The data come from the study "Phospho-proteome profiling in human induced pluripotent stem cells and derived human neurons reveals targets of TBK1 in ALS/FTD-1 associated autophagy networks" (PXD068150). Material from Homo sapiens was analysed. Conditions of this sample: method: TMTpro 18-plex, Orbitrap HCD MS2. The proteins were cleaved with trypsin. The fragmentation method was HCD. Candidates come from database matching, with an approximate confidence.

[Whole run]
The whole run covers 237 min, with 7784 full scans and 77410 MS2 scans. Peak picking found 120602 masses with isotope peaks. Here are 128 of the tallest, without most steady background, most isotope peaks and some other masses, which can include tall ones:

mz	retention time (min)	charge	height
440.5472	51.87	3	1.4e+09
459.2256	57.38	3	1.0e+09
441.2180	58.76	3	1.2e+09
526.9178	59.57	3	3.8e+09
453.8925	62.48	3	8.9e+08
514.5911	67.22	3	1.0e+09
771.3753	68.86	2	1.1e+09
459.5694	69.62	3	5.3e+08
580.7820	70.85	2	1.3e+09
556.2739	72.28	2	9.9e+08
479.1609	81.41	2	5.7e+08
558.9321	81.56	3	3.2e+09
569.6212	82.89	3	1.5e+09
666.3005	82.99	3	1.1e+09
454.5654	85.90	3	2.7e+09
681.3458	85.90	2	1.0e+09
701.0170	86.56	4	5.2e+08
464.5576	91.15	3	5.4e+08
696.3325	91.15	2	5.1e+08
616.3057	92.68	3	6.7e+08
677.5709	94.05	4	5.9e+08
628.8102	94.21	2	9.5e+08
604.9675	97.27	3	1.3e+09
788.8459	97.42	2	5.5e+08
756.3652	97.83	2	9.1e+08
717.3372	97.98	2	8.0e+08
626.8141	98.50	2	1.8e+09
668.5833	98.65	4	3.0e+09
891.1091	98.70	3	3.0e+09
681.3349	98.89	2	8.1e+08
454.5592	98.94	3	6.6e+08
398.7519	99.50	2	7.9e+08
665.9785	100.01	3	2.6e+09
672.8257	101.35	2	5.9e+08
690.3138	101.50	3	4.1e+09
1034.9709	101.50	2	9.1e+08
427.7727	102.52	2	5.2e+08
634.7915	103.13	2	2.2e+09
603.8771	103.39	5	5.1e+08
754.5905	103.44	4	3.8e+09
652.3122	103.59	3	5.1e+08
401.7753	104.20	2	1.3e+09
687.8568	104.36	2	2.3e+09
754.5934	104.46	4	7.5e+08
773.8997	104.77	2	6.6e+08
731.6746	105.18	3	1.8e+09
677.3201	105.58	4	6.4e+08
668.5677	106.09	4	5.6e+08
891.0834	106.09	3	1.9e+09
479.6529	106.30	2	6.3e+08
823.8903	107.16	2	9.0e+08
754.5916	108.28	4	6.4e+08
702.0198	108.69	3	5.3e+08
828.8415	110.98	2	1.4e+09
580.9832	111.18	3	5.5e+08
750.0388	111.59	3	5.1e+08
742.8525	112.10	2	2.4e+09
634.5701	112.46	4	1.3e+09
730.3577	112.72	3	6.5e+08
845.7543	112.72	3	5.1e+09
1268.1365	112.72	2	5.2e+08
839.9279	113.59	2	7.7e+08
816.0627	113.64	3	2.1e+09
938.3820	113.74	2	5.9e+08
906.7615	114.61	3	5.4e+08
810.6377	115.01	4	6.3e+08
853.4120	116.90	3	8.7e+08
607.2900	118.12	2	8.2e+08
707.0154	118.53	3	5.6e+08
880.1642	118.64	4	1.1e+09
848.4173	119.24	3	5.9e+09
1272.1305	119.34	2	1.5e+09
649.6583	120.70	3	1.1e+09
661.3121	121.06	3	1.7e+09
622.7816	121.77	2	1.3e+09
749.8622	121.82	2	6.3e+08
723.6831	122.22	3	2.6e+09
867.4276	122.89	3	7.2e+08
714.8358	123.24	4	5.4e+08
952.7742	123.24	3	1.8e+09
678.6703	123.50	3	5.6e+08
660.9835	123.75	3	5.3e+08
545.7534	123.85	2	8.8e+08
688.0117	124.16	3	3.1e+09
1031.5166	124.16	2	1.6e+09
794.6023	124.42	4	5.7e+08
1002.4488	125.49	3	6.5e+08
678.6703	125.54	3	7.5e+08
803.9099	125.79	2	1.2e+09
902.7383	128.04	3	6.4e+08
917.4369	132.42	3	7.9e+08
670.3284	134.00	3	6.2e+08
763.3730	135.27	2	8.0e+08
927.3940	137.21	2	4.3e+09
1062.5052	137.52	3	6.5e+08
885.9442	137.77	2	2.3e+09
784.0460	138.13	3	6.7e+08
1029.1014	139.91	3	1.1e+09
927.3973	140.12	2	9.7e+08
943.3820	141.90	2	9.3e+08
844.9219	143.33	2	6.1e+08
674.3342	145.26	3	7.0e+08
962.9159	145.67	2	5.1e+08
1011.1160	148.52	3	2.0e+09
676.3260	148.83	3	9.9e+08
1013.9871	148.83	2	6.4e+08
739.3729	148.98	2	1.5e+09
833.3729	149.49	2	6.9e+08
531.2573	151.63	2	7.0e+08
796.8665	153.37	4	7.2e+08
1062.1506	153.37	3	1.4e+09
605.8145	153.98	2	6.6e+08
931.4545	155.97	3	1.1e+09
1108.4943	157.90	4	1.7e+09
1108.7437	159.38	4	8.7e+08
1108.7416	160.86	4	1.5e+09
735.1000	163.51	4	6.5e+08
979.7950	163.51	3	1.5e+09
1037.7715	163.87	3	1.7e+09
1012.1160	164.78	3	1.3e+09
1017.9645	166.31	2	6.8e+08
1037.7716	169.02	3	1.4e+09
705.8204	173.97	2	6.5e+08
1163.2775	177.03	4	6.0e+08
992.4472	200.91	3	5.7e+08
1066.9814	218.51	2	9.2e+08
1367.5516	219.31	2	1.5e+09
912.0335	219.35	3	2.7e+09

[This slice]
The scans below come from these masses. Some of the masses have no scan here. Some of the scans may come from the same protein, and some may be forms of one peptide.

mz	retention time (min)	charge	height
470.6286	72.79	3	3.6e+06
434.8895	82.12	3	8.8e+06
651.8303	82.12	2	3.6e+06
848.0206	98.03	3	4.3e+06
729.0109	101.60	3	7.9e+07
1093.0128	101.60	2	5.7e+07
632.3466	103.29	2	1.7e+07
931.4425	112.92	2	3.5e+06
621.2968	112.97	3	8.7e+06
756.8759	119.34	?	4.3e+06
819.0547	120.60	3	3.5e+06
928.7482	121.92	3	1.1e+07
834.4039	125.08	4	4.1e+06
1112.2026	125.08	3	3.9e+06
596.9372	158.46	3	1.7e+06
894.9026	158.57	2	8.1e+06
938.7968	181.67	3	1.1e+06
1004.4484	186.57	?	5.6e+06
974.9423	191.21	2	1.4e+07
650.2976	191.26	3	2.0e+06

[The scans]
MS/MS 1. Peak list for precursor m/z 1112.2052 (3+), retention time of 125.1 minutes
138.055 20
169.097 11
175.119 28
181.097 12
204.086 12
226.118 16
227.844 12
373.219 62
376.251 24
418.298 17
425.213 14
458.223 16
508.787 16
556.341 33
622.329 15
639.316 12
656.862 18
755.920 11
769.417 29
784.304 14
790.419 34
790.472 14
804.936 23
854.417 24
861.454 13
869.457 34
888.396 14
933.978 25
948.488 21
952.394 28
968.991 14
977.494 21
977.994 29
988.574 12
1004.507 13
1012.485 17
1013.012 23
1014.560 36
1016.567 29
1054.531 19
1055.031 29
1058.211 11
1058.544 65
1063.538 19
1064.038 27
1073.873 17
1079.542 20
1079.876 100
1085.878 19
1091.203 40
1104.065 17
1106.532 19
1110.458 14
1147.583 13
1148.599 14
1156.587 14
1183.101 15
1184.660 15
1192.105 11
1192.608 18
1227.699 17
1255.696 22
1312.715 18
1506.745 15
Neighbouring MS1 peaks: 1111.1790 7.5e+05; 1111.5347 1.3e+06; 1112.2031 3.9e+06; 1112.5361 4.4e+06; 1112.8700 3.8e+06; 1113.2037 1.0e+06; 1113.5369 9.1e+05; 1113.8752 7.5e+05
Candidate peptides:
1. [TMTpro]-ISREPEPAAGPQAEESATVSAPAPM[Oxidation]S[Phospho]PTR - 99%
Source protein: Sodium channel modifier 1 (SCNM1, Q9BWG6)
Peak labels: 373.219 [y3], 869.457 [b14²⁺], 1055.031 [b18-NH3²⁺], 1016.567 [b6], 769.417 [b12²⁺], 977.994 [b16²⁺ iso1], 175.119 [y1], 952.394 [y8], 1064.038 [b18²⁺ iso1], 933.978 [b15²⁺], 854.417 [y8-H3PO4], 804.936 [b13²⁺], 1013.012 [b17²⁺], 1255.696 [b9], 977.494 [b16²⁺], 1079.542 [precursor-H3PO4³⁺], 1054.531 [b18-H2O²⁺], 1106.532 [precursor-NH3³⁺], 1063.538 [b18²⁺], 1192.608 [b21²⁺ iso1], 1312.715 [b10], 656.862 [b10²⁺], 1104.065 [b19-H2O²⁺], 1227.699 [a9], 1012.485 [y10-H3PO4], 418.298 [b1], 508.787 [b6²⁺], 226.118 [int. PQ], 1184.660 [b8], 1183.101 [b21-H2O²⁺], 888.396 [y8-CH4SO], 790.472 [b4], 784.304 [y6], 1156.587 [b20²⁺], 1110.458 [y10], 1004.507 [b17-NH3²⁺], 1147.583 [b20-H2O²⁺], 988.574 [a6], 169.097 [int. PA], 1192.105 [b21²⁺]

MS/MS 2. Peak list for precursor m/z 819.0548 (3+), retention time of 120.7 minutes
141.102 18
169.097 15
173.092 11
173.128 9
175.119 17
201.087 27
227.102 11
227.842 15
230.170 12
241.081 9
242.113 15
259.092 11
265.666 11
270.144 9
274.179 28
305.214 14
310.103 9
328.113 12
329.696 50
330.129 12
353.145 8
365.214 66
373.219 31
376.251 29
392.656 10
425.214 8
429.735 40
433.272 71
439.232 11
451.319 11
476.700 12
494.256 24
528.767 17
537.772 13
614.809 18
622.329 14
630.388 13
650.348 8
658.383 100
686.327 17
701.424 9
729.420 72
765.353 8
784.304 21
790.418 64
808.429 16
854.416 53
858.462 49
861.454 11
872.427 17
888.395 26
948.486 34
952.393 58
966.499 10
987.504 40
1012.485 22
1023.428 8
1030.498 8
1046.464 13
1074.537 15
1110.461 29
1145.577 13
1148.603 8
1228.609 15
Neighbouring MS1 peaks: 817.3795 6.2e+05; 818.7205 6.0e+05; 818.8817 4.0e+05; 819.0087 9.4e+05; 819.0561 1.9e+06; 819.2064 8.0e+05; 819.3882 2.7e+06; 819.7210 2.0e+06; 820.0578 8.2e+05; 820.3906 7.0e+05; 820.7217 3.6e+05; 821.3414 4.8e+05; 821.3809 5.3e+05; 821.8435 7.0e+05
Compared with scan 1, the neutral mass is about 879.45 Da lighter. The peaks in common include that scan's y1, y3, y6, y8 and y10. Shifted by that mass: that scan's b9 to 376.251 (b1 here), b10 to 433.272 (b2 here).
Candidate peptides:
1. [TMTpro]-AGPQAEESATVSAPAPM[Oxidation]S[Phospho]PTR - 98%
Source protein: Sodium channel modifier 1 (SCNM1, Q9BWG6)
Peak labels: 658.383 [b4], 729.420 [b5], 433.272 [b2], 952.393 [y8], 854.416 [y8-H3PO4], 858.462 [b6], 987.504 [b7], 373.219 [y3], 1110.461 [y10], 376.251 [b1], 201.087 [int. AE], 888.395 [y8-CH4SO], 1012.485 [y10-H3PO4], 784.304 [y6], 141.102 [int. AP-CO], 175.119 [y1], 686.327 [y6-H3PO4], 1228.609 [b10-H2O], 1074.537 [b8], 169.097 [int. AP], 305.214 [whole tag], 1145.577 [b9], 1046.464 [y10-CH4SO], 630.388 [a4], 476.700 [y8²⁺], 330.129 [int. AEE], 173.092 [int. AT], 259.092 [int. EE], 392.656 [y6²⁺], 701.424 [a5], 241.081 [int. EE-H2O], 1023.428 [y9]

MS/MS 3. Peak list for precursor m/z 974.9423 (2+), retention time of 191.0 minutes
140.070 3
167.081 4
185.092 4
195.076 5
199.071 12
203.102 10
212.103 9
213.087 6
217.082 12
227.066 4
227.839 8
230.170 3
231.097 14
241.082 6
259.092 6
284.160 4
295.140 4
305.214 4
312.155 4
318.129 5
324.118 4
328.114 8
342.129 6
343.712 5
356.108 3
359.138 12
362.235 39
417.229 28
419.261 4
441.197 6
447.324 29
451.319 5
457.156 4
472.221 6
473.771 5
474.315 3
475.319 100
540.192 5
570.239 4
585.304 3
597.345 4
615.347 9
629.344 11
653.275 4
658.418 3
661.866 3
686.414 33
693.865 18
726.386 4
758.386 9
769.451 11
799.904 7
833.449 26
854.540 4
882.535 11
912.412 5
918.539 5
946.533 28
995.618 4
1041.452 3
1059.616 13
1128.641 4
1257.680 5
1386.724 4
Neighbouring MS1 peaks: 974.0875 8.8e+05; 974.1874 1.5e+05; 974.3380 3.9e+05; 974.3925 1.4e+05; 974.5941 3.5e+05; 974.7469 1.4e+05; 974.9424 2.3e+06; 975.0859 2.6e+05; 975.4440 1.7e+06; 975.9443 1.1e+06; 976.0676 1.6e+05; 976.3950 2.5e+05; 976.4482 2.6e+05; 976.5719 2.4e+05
Candidate peptides:
1. [TMTpro]-GIPNM[Oxidation]LLS[Phospho]EEETES - 99%
Source protein: Multifunctional methyltransferase subunit TRM112-like protein (TRMT112, Q9UI30)
Peak labels: 475.319 [b2], 362.235 [b1], 686.414 [b4], 447.324 [a2], 946.533 [b6], 833.449 [b5], 231.097 [int. ET], 1059.616 [b7], 217.082 [y2-H2O], 359.138 [int. PNM[Oxidation]], 769.451 [b5-CH4SO], 882.535 [b6-CH4SO], 203.102 [int. ET-CO], 212.103 [int. PN], 213.087 [int. ET-H2O], 241.082 [int. EE-H2O], 472.221 [int. IPNM[Oxidation]], 259.092 [int. EE], 1257.680 [b9-H3PO4], 918.539 [a6], 318.129 [y3-H2O], 1128.641 [b8-H3PO4], 995.618 [b7-CH4SO], 1386.724 [b10-H3PO4], 305.214 [whole tag], 658.418 [a4], 585.304 [int. PNM[Oxidation]LL]

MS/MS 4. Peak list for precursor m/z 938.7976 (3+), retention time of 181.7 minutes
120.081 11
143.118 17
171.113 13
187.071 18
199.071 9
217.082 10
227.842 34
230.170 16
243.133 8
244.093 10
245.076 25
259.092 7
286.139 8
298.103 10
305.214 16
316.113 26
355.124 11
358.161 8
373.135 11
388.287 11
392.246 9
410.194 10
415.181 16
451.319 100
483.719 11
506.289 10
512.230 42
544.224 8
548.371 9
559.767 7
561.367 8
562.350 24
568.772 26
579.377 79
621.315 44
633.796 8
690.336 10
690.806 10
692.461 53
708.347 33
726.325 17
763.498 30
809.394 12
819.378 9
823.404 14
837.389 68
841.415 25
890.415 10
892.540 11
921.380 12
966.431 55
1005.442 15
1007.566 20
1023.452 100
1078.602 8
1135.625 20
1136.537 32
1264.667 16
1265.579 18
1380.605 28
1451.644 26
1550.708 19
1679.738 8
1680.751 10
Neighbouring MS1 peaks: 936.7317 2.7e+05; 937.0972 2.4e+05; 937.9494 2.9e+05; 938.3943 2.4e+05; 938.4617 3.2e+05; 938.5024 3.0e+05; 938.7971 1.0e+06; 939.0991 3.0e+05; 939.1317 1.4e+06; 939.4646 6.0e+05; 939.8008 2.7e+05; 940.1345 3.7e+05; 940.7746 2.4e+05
Candidate peptides:
1. [TMTpro]-SNDSEEGLEDAVEGADEALQK[TMTpro] - 99%
Source protein: T-complex protein 11-like protein 1 (TCP11L1, Q9NUJ3)
Peak labels: 1023.452 [b7], 451.319 [y1], 579.377 [y2], 837.389 [b5], 966.431 [b6], 692.461 [y3], 621.315 [b3], 708.347 [b4], 1136.537 [b8], 763.498 [y4], 1380.605 [b10], 316.113 [int. EEG], 1451.644 [b11], 245.076 [int. ED], 562.350 [y2-NH3], 1007.566 [y6], 1135.625 [y8], 1550.708 [b12], 187.071 [int. EG], 1265.579 [b9], 143.118 [int. GL-CO], 415.181 [int. GLED], 1264.667 [y9], 305.214 [whole tag], 1005.442 [b7-H2O], 171.113 [int. GL], 809.394 [a5], 373.135 [int. EGAD], 892.540 [y5], 690.336 [b4-H2O], 298.103 [int. EEG-H2O], 1680.751 [b13 iso1], 244.093 [int. GAD], 217.082 [int. SE], 506.289 [b2], 199.071 [int. SE-H2O], 392.246 [b1], 819.378 [b5-H2O], 243.133 [int. LE], 286.139 [int. DAV], 358.161 [int. LED], 561.367 [y2-H2O], 1679.738 [b13], 1078.602 [y7], 259.092 [int. EE]

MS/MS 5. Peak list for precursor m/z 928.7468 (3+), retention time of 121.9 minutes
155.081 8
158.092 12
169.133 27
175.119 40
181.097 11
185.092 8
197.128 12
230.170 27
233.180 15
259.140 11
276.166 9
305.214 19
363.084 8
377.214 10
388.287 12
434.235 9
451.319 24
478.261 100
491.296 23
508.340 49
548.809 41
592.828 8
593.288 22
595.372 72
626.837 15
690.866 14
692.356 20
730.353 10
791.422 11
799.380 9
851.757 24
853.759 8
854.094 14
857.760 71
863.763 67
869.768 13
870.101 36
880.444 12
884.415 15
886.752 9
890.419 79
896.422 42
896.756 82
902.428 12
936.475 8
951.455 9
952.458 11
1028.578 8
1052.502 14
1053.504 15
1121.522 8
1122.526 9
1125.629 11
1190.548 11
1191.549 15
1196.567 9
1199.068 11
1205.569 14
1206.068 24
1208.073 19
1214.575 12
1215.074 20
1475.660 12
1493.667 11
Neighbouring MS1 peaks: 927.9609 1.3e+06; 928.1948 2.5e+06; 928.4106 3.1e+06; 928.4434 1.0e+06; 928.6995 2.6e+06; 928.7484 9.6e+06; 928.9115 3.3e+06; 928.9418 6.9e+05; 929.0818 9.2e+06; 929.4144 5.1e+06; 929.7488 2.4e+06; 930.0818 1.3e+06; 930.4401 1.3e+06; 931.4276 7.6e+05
Candidate peptides:
1. [TMTpro]-K[TMTpro]EDDSS[Phospho]QSS[Phospho]TC[Carbamidomethyl]VVDTTTR - 50%
2. [TMTpro]-K[TMTpro]EDDS[Phospho]SQSS[Phospho]TC[Carbamidomethyl]VVDTTTR - 30%
3. [TMTpro]-K[TMTpro]EDDSS[Phospho]QS[Phospho]STC[Carbamidomethyl]VVDTTTR - 10%
4. [TMTpro]-K[TMTpro]EDDS[Phospho]SQS[Phospho]STC[Carbamidomethyl]VVDTTTR - 5%
These differ only in where the modification sits.
Source protein: Transmembrane protein 201 (TMEM201, Q5SNT2)
Peak labels (first sequence): 478.261 [y4], 548.809 [b4²⁺], 175.119 [y1], 491.296 [b3²⁺], 593.288 [y5], 692.356 [y6], 305.214 [whole tag], 626.837 [b6-H3PO4²⁺], 1053.504 [y9 iso1], 690.866 [b7-H3PO4²⁺], 1052.502 [y9], 158.092 [y1-NH3], 259.140 [y2-NH3], 952.458 [y8 iso1], 791.422 [y7], 377.214 [y3], 951.455 [y8], 276.166 [y2], 1122.526 [y10-H3PO4 iso1], 1121.522 [y10-H3PO4]

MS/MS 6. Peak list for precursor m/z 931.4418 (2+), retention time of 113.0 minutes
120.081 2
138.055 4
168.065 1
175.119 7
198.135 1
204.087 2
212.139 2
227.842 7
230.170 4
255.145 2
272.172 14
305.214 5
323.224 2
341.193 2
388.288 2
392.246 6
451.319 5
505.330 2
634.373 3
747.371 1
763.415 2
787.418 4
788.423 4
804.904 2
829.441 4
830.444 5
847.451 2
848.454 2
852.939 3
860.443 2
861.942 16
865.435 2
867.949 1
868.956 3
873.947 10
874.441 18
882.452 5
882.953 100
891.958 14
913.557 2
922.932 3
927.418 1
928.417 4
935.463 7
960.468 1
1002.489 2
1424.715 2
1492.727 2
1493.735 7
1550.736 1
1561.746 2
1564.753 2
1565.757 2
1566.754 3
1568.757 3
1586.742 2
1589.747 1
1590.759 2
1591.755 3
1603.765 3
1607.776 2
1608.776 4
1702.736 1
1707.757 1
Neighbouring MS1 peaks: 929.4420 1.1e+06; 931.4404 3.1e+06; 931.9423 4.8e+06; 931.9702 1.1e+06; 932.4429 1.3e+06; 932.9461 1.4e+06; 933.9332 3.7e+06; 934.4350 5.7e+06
Candidate peptides:
1. [TMTpro]-SIEEGDGAFGRS[Phospho]PR - 99%
Source protein: GRB10-interacting GYF protein 1 (GIGYF1, O75420)
Peak labels: 272.172 [y2], 935.463 [b6], 175.119 [y1], 392.246 [b1], 305.214 [whole tag], 882.452 [precursor-H3PO4²⁺], 829.441 [y8-H3PO4], 922.932 [precursor-NH3²⁺], 634.373 [b3], 120.081 [imm(F)], 255.145 [y2-NH3], 763.415 [b4], 505.330 [b2], 341.193 [y3-H3PO4], 1492.727 [b12-H3PO4], 927.418 [y8]

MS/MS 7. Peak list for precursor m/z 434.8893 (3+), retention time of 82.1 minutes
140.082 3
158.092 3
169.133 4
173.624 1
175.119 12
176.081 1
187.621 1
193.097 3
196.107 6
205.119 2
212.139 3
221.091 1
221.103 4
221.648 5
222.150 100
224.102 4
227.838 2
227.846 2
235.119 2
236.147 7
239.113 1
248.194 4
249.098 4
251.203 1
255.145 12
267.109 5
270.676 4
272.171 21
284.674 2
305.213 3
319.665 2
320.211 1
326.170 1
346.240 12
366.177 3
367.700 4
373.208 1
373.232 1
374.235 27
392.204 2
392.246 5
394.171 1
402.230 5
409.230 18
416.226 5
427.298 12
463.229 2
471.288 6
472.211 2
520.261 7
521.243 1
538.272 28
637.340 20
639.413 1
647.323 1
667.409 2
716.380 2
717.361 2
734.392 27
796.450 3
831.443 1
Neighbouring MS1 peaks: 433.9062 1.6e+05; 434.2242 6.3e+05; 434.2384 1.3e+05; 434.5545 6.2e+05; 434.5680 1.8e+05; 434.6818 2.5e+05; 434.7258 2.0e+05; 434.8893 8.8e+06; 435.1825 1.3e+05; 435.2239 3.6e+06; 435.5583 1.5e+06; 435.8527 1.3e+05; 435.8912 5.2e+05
Candidate peptides:
1. [TMTpro]-S[Phospho]PPVEHPR - 99%
Source protein: Proline and serine-rich protein 2 (PROSER2, Q86WR7)
Peak labels: 538.272 [y4], 734.392 [y6], 272.171 [y2], 637.340 [y5], 409.230 [y3], 175.119 [y1], 255.145 [y2-NH3], 520.261 [y4-H2O], 471.288 [b2-H3PO4], 416.226 [y7²⁺], 402.230 [precursor-H3PO4³⁺], 267.109 [int. EH], 249.098 [int. EH-H2O], 367.700 [y6²⁺], 158.092 [y1-NH3], 796.450 [b5-H3PO4], 366.177 [int. VEH], 305.213 [whole tag], 472.211 [b1], 235.119 [int. HP], 716.380 [y6-H2O], 667.409 [b4-H3PO4], 463.229 [int. PVEH], 205.119 [y3²⁺], 392.204 [y3-NH3], 717.361 [y6-NH3], 326.170 [int. PVE], 521.243 [y4-NH3], 239.113 [int. EH-CO], 831.443 [y7]

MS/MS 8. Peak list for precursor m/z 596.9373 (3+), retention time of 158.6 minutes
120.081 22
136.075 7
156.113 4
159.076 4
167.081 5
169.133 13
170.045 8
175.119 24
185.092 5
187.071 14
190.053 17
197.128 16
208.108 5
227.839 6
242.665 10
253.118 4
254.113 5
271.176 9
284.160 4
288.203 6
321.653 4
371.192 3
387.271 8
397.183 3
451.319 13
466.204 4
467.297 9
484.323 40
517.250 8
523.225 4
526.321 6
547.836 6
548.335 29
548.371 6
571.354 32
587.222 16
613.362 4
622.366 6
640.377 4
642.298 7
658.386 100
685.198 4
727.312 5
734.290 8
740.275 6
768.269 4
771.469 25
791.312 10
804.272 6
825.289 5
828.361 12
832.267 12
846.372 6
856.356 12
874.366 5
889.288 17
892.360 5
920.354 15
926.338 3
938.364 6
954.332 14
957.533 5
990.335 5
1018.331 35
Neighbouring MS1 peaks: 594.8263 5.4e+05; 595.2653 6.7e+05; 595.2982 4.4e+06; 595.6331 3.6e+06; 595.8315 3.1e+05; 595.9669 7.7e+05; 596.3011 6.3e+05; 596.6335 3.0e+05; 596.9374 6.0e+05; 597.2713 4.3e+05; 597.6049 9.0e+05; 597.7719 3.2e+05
Candidate peptides:
1. [Acetyl]-M[Oxidation]DRS[Phospho]GFGEISSPVIR - 99%
Source protein: Nuclear pore complex protein Nup107 (NUP107, P57740)
Peak labels: 658.386 [y6], 484.323 [y4], 1018.331 [b8], 571.354 [y5], 771.469 [y7], 175.119 [y1], 120.081 [imm(F)], 190.053 [b1], 889.288 [b7], 197.128 [int. PV], 587.222 [b5-H3PO4], 920.354 [b8-H3PO4], 187.071 [int. GE], 954.332 [b8-CH4SO], 169.133 [int. PV-CO], 832.267 [b6], 791.312 [b7-H3PO4], 242.665 [y4²⁺], 271.176 [y2-NH3], 467.297 [y4-NH3], 387.271 [y3], 734.290 [b6-H3PO4], 288.203 [y2], 804.272 [a6], 957.533 [y9], 825.289 [b7-CH4SO], 167.081 [int. SP-H2O], 185.092 [int. SP], 990.335 [a8], 685.198 [b5], 284.160 [int. SPV], 159.076 [int. GE-CO], 640.377 [y6-H2O], 768.269 [b6-CH4SO], 371.192 [int. SSPV], 397.183 [b3-CH4SO]

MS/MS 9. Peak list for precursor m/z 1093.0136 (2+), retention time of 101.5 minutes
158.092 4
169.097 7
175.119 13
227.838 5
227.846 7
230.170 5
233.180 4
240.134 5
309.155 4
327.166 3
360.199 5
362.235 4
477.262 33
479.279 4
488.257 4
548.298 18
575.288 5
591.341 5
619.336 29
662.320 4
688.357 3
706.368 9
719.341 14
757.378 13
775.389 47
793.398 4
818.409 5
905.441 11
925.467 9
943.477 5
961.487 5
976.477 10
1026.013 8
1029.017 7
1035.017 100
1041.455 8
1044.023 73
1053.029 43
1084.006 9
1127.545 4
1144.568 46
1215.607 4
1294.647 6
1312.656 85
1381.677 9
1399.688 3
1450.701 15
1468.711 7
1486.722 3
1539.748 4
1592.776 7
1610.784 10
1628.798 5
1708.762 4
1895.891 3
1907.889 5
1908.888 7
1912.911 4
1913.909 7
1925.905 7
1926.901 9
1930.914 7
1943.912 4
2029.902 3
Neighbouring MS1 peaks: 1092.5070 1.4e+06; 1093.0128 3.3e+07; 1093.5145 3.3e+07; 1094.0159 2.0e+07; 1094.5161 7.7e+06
Candidate peptides:
1. [TMTpro]-GDAASS[Phospho]PAPAASVGSSQGGAR - 98%
Source protein: Chromosome transmission fidelity protein 18 homolog (CHTF18, Q8WVB6)
Peak labels: 1312.656 [y15], 1044.023 [precursor-H3PO4²⁺], 775.389 [b6-H3PO4], 1144.568 [y13], 477.262 [b2], 619.336 [b4], 548.298 [b3], 719.341 [y8], 175.119 [y1], 905.441 [y10], 1610.784 [y19-H3PO4], 976.477 [y11], 706.368 [b5], 1381.677 [y16-H3PO4], 1084.006 [precursor-H2O²⁺], 1041.455 [b8], 1913.909 [b20-H3PO4 iso1], 1468.711 [y17-H3PO4], 169.097 [int. PA], 1294.647 [y15-H2O], 818.409 [y9], 943.477 [b8-H3PO4], 575.288 [y6], 591.341 [a4], 240.134 [int. APA], 360.199 [y4], 1708.762 [y19], 1215.607 [y14], 1127.545 [y13-NH3], 1912.911 [b20-H3PO4], 362.235 [b1], 662.320 [y7], 158.092 [y1-NH3], 1539.748 [y18-H3PO4], 488.257 [y5], 688.357 [b5-H2O], 327.166 [int. PAAS]

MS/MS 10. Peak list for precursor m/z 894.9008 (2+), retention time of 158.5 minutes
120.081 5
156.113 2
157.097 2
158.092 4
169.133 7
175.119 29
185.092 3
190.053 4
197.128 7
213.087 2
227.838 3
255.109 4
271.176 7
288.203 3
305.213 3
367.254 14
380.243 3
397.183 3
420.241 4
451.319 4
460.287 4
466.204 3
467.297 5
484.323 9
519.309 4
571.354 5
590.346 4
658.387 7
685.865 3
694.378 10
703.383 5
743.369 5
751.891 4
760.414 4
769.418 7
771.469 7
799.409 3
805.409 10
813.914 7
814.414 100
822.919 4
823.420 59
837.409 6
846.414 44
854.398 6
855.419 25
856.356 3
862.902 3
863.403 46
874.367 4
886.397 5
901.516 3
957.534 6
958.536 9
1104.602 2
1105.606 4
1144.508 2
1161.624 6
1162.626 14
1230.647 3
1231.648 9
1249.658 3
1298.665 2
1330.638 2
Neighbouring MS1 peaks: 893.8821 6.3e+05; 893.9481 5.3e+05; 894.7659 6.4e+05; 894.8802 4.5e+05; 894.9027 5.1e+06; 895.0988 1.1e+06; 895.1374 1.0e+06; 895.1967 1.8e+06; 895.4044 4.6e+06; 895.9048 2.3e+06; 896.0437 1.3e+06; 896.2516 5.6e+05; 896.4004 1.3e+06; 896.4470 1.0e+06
The same neutral mass as scan 8, at another charge and at about the same time. Recurring here: scan 8's b1, y1, y2, y4, y5, y6, y7 and y9.
Candidate peptides:
1. [Acetyl]-M[Oxidation]DRS[Phospho]GFGEISSPVIR - 99%
Source protein: Nuclear pore complex protein Nup107 (NUP107, P57740)
Peak labels: 175.119 [y1], 484.323 [y4], 271.176 [y2-NH3], 771.469 [y7], 658.387 [y6], 957.534 [y9], 1161.624 [y11], 120.081 [imm(F)], 467.297 [y4-NH3], 571.354 [y5], 158.092 [y1-NH3], 190.053 [b1], 397.183 [b3-CH4SO], 1230.647 [y12-H3PO4], 288.203 [y2], 862.902 [precursor-CH4SO²⁺], 1104.602 [y10]

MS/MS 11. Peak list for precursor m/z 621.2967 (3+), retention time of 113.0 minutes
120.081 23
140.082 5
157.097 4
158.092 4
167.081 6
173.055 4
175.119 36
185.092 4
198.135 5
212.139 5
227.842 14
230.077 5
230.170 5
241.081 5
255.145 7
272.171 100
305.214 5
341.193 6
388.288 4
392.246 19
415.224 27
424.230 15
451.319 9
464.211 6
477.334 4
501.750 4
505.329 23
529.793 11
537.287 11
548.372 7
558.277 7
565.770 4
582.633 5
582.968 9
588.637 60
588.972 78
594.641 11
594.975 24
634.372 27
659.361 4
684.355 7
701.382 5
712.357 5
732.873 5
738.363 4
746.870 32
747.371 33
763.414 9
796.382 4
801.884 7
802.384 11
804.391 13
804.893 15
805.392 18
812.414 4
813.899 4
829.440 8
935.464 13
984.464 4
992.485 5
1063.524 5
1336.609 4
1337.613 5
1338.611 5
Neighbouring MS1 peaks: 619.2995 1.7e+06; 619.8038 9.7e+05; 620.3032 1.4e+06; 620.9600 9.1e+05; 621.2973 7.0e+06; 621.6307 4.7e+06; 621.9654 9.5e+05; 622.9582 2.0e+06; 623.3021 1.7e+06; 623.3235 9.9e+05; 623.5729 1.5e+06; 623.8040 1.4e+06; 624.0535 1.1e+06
Same neutral mass as scan 6, in a different charge state and at about the same time. Recurring here: that scan's b1, b2, b3, b4, b6, y1 and y2.
Candidate peptides:
1. [TMTpro]-SIEEGDGAFGRS[Phospho]PR - 99%
Source protein: GRB10-interacting GYF protein 1 (GIGYF1, O75420)
Peak labels: 272.171 [y2], 588.972 [precursor-H3PO4³⁺ iso1], 588.637 [precursor-H3PO4³⁺], 175.119 [y1], 747.371 [b12-H3PO4²⁺ iso1], 746.870 [b12-H3PO4²⁺], 415.224 [y8-H3PO4²⁺], 634.372 [b3], 120.081 [imm(F)], 505.329 [b2], 392.246 [b1], 935.464 [b6], 763.414 [b4], 829.440 [y8-H3PO4], 255.145 [y2-NH3], 341.193 [y3-H3PO4], 464.211 [y8²⁺], 712.357 [b11²⁺], 992.485 [b7], 1063.524 [b8], 701.382 [y6-H3PO4], 230.077 [int. GDG], 305.214 [whole tag], 158.092 [y1-NH3], 565.770 [y11-H3PO4²⁺], 477.334 [a2], 173.055 [int. GD]

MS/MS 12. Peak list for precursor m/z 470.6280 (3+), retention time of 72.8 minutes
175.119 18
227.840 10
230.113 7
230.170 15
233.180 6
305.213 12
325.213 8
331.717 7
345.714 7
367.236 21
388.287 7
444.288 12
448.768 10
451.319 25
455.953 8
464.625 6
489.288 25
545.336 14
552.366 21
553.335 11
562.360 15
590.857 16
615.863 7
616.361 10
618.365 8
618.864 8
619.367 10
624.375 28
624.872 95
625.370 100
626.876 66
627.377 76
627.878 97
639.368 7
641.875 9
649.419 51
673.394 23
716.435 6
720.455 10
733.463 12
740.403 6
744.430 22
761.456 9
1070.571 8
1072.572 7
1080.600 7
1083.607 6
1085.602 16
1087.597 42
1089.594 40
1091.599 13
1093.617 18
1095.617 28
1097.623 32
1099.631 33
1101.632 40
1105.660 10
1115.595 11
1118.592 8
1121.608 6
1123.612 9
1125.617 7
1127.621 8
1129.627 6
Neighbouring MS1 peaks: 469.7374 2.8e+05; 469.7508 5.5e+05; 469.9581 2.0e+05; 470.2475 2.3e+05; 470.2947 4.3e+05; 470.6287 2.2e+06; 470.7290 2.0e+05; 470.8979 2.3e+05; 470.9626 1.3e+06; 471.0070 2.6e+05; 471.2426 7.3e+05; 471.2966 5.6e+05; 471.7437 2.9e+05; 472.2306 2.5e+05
Candidate peptides:
1. [TMTpro]-RTQAPTK[TMTpro] - 99%
Source protein: Large ribosomal subunit protein eL29 (RPL29, P47914)
Peak labels: 649.419 [y3], 451.319 [y1], 673.394 [b3-NH3], 744.430 [b4-NH3], 552.366 [y2], 562.360 [b2], 545.336 [b2-NH3], 733.463 [a4], 305.213 [whole tag], 720.455 [y4], 761.456 [b4], 325.213 [y3²⁺], 345.714 [b3²⁺], 464.625 [precursor-H2O³⁺]

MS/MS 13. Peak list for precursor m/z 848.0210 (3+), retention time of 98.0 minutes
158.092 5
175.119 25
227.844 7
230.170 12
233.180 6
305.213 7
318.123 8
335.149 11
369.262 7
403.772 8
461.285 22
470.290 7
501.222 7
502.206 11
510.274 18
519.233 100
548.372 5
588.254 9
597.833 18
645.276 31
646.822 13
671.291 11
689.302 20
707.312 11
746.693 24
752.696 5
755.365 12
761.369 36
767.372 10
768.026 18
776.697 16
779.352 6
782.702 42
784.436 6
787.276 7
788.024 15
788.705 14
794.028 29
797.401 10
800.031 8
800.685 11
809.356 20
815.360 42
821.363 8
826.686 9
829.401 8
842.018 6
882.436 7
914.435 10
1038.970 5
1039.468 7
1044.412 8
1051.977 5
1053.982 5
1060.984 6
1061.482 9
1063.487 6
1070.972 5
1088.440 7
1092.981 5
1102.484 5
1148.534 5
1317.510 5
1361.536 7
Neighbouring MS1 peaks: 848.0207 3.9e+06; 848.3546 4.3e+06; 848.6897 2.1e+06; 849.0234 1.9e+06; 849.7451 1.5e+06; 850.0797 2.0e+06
Candidate peptides:
1. [TMTpro]-K[TMTpro]S[Phospho]DASDM[Oxidation]NSDTS[Phospho]PSC[Carbamidomethyl]R - 98%
Source protein: Proline and serine-rich protein 2 (PROSER2, Q86WR7)
Peak labels: 519.233 [y4], 815.360 [precursor-H3PO4³⁺], 175.119 [y1], 461.285 [b3-H3PO4²⁺], 689.302 [y6-H3PO4], 597.833 [b6-H3PO4²⁺], 510.274 [b3²⁺], 646.822 [b6²⁺], 502.206 [y4-NH3], 335.149 [y2], 826.686 [precursor-CH4SO³⁺], 588.254 [y5-H3PO4], 403.772 [b2-H3PO4²⁺], 829.401 [b10-H3PO4²⁺], 318.123 [y2-NH3], 787.276 [y6], 369.262 [b1²⁺], 305.213 [whole tag], 501.222 [y4-H2O], 842.018 [precursor-H2O³⁺], 158.092 [y1-NH3]

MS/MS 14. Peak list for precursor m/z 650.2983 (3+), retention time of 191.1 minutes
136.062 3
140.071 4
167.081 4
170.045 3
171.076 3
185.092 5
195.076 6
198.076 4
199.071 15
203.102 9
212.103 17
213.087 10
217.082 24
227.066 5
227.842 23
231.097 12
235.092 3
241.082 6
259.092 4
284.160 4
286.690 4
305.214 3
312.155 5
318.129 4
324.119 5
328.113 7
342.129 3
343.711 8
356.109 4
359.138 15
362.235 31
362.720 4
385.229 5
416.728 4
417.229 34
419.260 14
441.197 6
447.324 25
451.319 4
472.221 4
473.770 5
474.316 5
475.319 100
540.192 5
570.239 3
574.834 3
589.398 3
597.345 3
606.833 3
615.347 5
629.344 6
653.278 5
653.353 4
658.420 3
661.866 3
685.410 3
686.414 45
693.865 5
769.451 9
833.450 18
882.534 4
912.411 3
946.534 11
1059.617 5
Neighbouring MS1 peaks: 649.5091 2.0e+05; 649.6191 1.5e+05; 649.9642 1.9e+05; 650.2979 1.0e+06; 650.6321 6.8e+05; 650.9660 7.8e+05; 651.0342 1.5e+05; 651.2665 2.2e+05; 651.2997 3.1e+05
Same neutral mass as scan 3, in a different charge state and at about the same time. Recurring here: that scan's b1, b2, b4, b5, b6 and b7.
Candidate peptides:
1. [TMTpro]-GIPNM[Oxidation]LLS[Phospho]EEETES - 98%
Source protein: Multifunctional methyltransferase subunit TRM112-like protein (TRMT112, Q9UI30)
Peak labels: 475.319 [b2], 686.414 [b4], 362.235 [b1], 447.324 [a2], 217.082 [y2-H2O], 833.450 [b5], 212.103 [int. PN], 359.138 [int. PNM[Oxidation]], 231.097 [int. ET], 946.534 [b6], 213.087 [int. ET-H2O], 203.102 [int. ET-CO], 769.451 [b5-CH4SO], 241.082 [int. EE-H2O], 1059.617 [b7], 318.129 [y3-H2O], 472.221 [int. IPNM[Oxidation]], 259.092 [int. EE], 882.534 [b6-CH4SO], 305.214 [whole tag], 658.420 [a4], 235.092 [y2]

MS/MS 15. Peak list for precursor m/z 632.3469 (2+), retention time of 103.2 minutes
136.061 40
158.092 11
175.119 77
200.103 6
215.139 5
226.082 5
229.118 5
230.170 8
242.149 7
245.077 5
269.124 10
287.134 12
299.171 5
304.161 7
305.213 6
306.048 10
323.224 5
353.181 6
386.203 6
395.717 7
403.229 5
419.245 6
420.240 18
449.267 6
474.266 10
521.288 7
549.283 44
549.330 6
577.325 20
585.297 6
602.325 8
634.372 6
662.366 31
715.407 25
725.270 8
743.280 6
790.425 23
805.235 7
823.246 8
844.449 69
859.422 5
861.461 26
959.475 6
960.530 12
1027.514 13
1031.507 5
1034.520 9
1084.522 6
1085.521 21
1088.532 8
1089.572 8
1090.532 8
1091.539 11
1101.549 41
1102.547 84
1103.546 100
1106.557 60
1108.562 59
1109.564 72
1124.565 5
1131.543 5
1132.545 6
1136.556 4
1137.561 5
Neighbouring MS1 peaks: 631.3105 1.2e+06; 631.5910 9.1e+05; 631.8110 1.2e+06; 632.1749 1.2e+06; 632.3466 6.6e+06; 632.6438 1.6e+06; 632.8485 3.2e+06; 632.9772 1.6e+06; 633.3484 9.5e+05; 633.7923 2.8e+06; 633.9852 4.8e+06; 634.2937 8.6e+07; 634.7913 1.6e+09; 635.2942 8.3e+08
Candidate peptides:
1. [TMTpro]-DEIQAVER - 99%
Source protein: Cytoplasmic aconitate hydratase (ACO1, P21399)
Peak labels: 175.119 [y1], 844.449 [y7], 549.283 [b2], 662.366 [b3], 861.461 [b5], 715.407 [y6], 790.425 [b4], 420.240 [b1], 287.134 [y2-NH3], 960.530 [b6], 158.092 [y1-NH3], 474.266 [y4], 602.325 [y5], 1089.572 [b7], 521.288 [a2], 304.161 [y2], 386.203 [y3-NH3], 305.213 [whole tag], 585.297 [y5-NH3], 634.372 [a3], 403.229 [y3], 299.171 [int. QAV]

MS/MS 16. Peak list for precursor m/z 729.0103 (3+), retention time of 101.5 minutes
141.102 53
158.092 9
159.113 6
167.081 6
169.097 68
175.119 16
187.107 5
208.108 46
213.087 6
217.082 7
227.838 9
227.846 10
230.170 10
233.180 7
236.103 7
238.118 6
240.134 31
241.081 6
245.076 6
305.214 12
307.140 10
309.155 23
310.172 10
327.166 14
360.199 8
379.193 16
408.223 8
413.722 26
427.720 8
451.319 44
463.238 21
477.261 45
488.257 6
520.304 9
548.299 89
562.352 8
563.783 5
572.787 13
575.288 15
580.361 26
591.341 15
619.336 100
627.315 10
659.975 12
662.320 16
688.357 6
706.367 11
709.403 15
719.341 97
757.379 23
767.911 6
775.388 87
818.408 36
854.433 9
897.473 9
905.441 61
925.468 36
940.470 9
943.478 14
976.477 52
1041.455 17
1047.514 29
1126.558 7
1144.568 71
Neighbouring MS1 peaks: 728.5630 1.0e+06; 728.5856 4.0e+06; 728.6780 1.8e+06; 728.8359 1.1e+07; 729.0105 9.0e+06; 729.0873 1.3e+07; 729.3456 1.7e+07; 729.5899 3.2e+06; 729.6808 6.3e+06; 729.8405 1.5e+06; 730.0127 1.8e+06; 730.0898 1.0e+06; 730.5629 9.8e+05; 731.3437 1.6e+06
The same neutral mass as scan 9, in a different charge state and at about the same time. The peaks in common include that scan's y5, y6, y7, y8, y9, y10, y11 and y13.
Candidate peptides:
1. [TMTpro]-GDAASS[Phospho]PAPAASVGSSQGGAR - 95%
Source protein: Chromosome transmission fidelity protein 18 homolog (CHTF18, Q8WVB6)
Peak labels: 619.336 [b4], 719.341 [y8], 548.299 [b3], 775.388 [b6-H3PO4], 1144.568 [y13], 169.097 [int. PA], 905.441 [y10], 141.102 [int. PA-CO], 976.477 [y11], 477.261 [b2], 818.408 [y9], 240.134 [int. APA], 1047.514 [y12], 1041.455 [b8], 662.320 [y7], 175.119 [y1], 591.341 [a4], 575.288 [y6], 943.478 [b8-H3PO4], 327.166 [int. PAAS], 572.787 [y13²⁺], 305.214 [whole tag], 706.367 [b5], 520.304 [a3], 158.092 [y1-NH3], 360.199 [y4], 408.223 [int. PAPAA], 1126.558 [y13-H2O], 488.257 [y5], 688.357 [b5-H2O], 159.113 [int. SV-CO], 187.107 [int. SV], 563.783 [y13-H2O²⁺]

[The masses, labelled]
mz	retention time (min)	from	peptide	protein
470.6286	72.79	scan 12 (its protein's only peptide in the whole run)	[TMTpro]-RTQAPTK[TMTpro]	RPL29 (rests on one peptide)
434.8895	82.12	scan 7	[TMTpro]-S[Phospho]PPVEHPR	PROSER2
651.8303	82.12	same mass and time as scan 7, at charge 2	[TMTpro]-S[Phospho]PPVEHPR	PROSER2
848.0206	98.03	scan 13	[TMTpro]-K[TMTpro]S[Phospho]DASDM[Oxidation]NSDTS[Phospho]PSC[Carbamidomethyl]R	PROSER2
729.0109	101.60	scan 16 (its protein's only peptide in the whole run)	[TMTpro]-GDAASS[Phospho]PAPAASVGSSQGGAR	CHTF18 (rests on one peptide)
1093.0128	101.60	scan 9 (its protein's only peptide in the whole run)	[TMTpro]-GDAASS[Phospho]PAPAASVGSSQGGAR	CHTF18 (rests on one peptide)
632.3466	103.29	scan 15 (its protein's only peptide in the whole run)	[TMTpro]-DEIQAVER	ACO1 (rests on one peptide)
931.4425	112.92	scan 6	[TMTpro]-SIEEGDGAFGRS[Phospho]PR	GIGYF1
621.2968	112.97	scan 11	[TMTpro]-SIEEGDGAFGRS[Phospho]PR	GIGYF1
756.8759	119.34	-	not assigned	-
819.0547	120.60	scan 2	[TMTpro]-AGPQAEESATVSAPAPM[Oxidation]S[Phospho]PTR	SCNM1
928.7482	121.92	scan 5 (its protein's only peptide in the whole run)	[TMTpro]-K[TMTpro]EDDSS[Phospho]QSS[Phospho]TC[Carbamidomethyl]VVDTTTR (site uncertain)	TMEM201 (rests on one peptide)
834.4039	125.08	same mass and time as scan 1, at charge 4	[TMTpro]-ISREPEPAAGPQAEESATVSAPAPM[Oxidation]S[Phospho]PTR	SCNM1
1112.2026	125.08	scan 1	[TMTpro]-ISREPEPAAGPQAEESATVSAPAPM[Oxidation]S[Phospho]PTR	SCNM1
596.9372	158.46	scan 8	[Acetyl]-M[Oxidation]DRS[Phospho]GFGEISSPVIR	NUP107
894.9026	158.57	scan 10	[Acetyl]-M[Oxidation]DRS[Phospho]GFGEISSPVIR	NUP107
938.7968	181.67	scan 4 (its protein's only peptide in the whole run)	[TMTpro]-SNDSEEGLEDAVEGADEALQK[TMTpro]	TCP11L1 (rests on one peptide)
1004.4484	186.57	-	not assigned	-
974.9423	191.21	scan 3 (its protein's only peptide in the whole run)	[TMTpro]-GIPNM[Oxidation]LLS[Phospho]EEETES	TRMT112 (rests on one peptide)
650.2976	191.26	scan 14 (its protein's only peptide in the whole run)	[TMTpro]-GIPNM[Oxidation]LLS[Phospho]EEETES	TRMT112 (rests on one peptide)

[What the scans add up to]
- Scans 1 and 2: 2 peptides of Sodium channel modifier 1 (SCNM1, Q9BWG6). These scans cover residues 158-186 of its 230 residues.
- Scans 7 and 13: 2 peptides of Proline and serine-rich protein 2 (PROSER2, Q86WR7). These scans cover residues 7-22 and 179-186 of its 435 residues.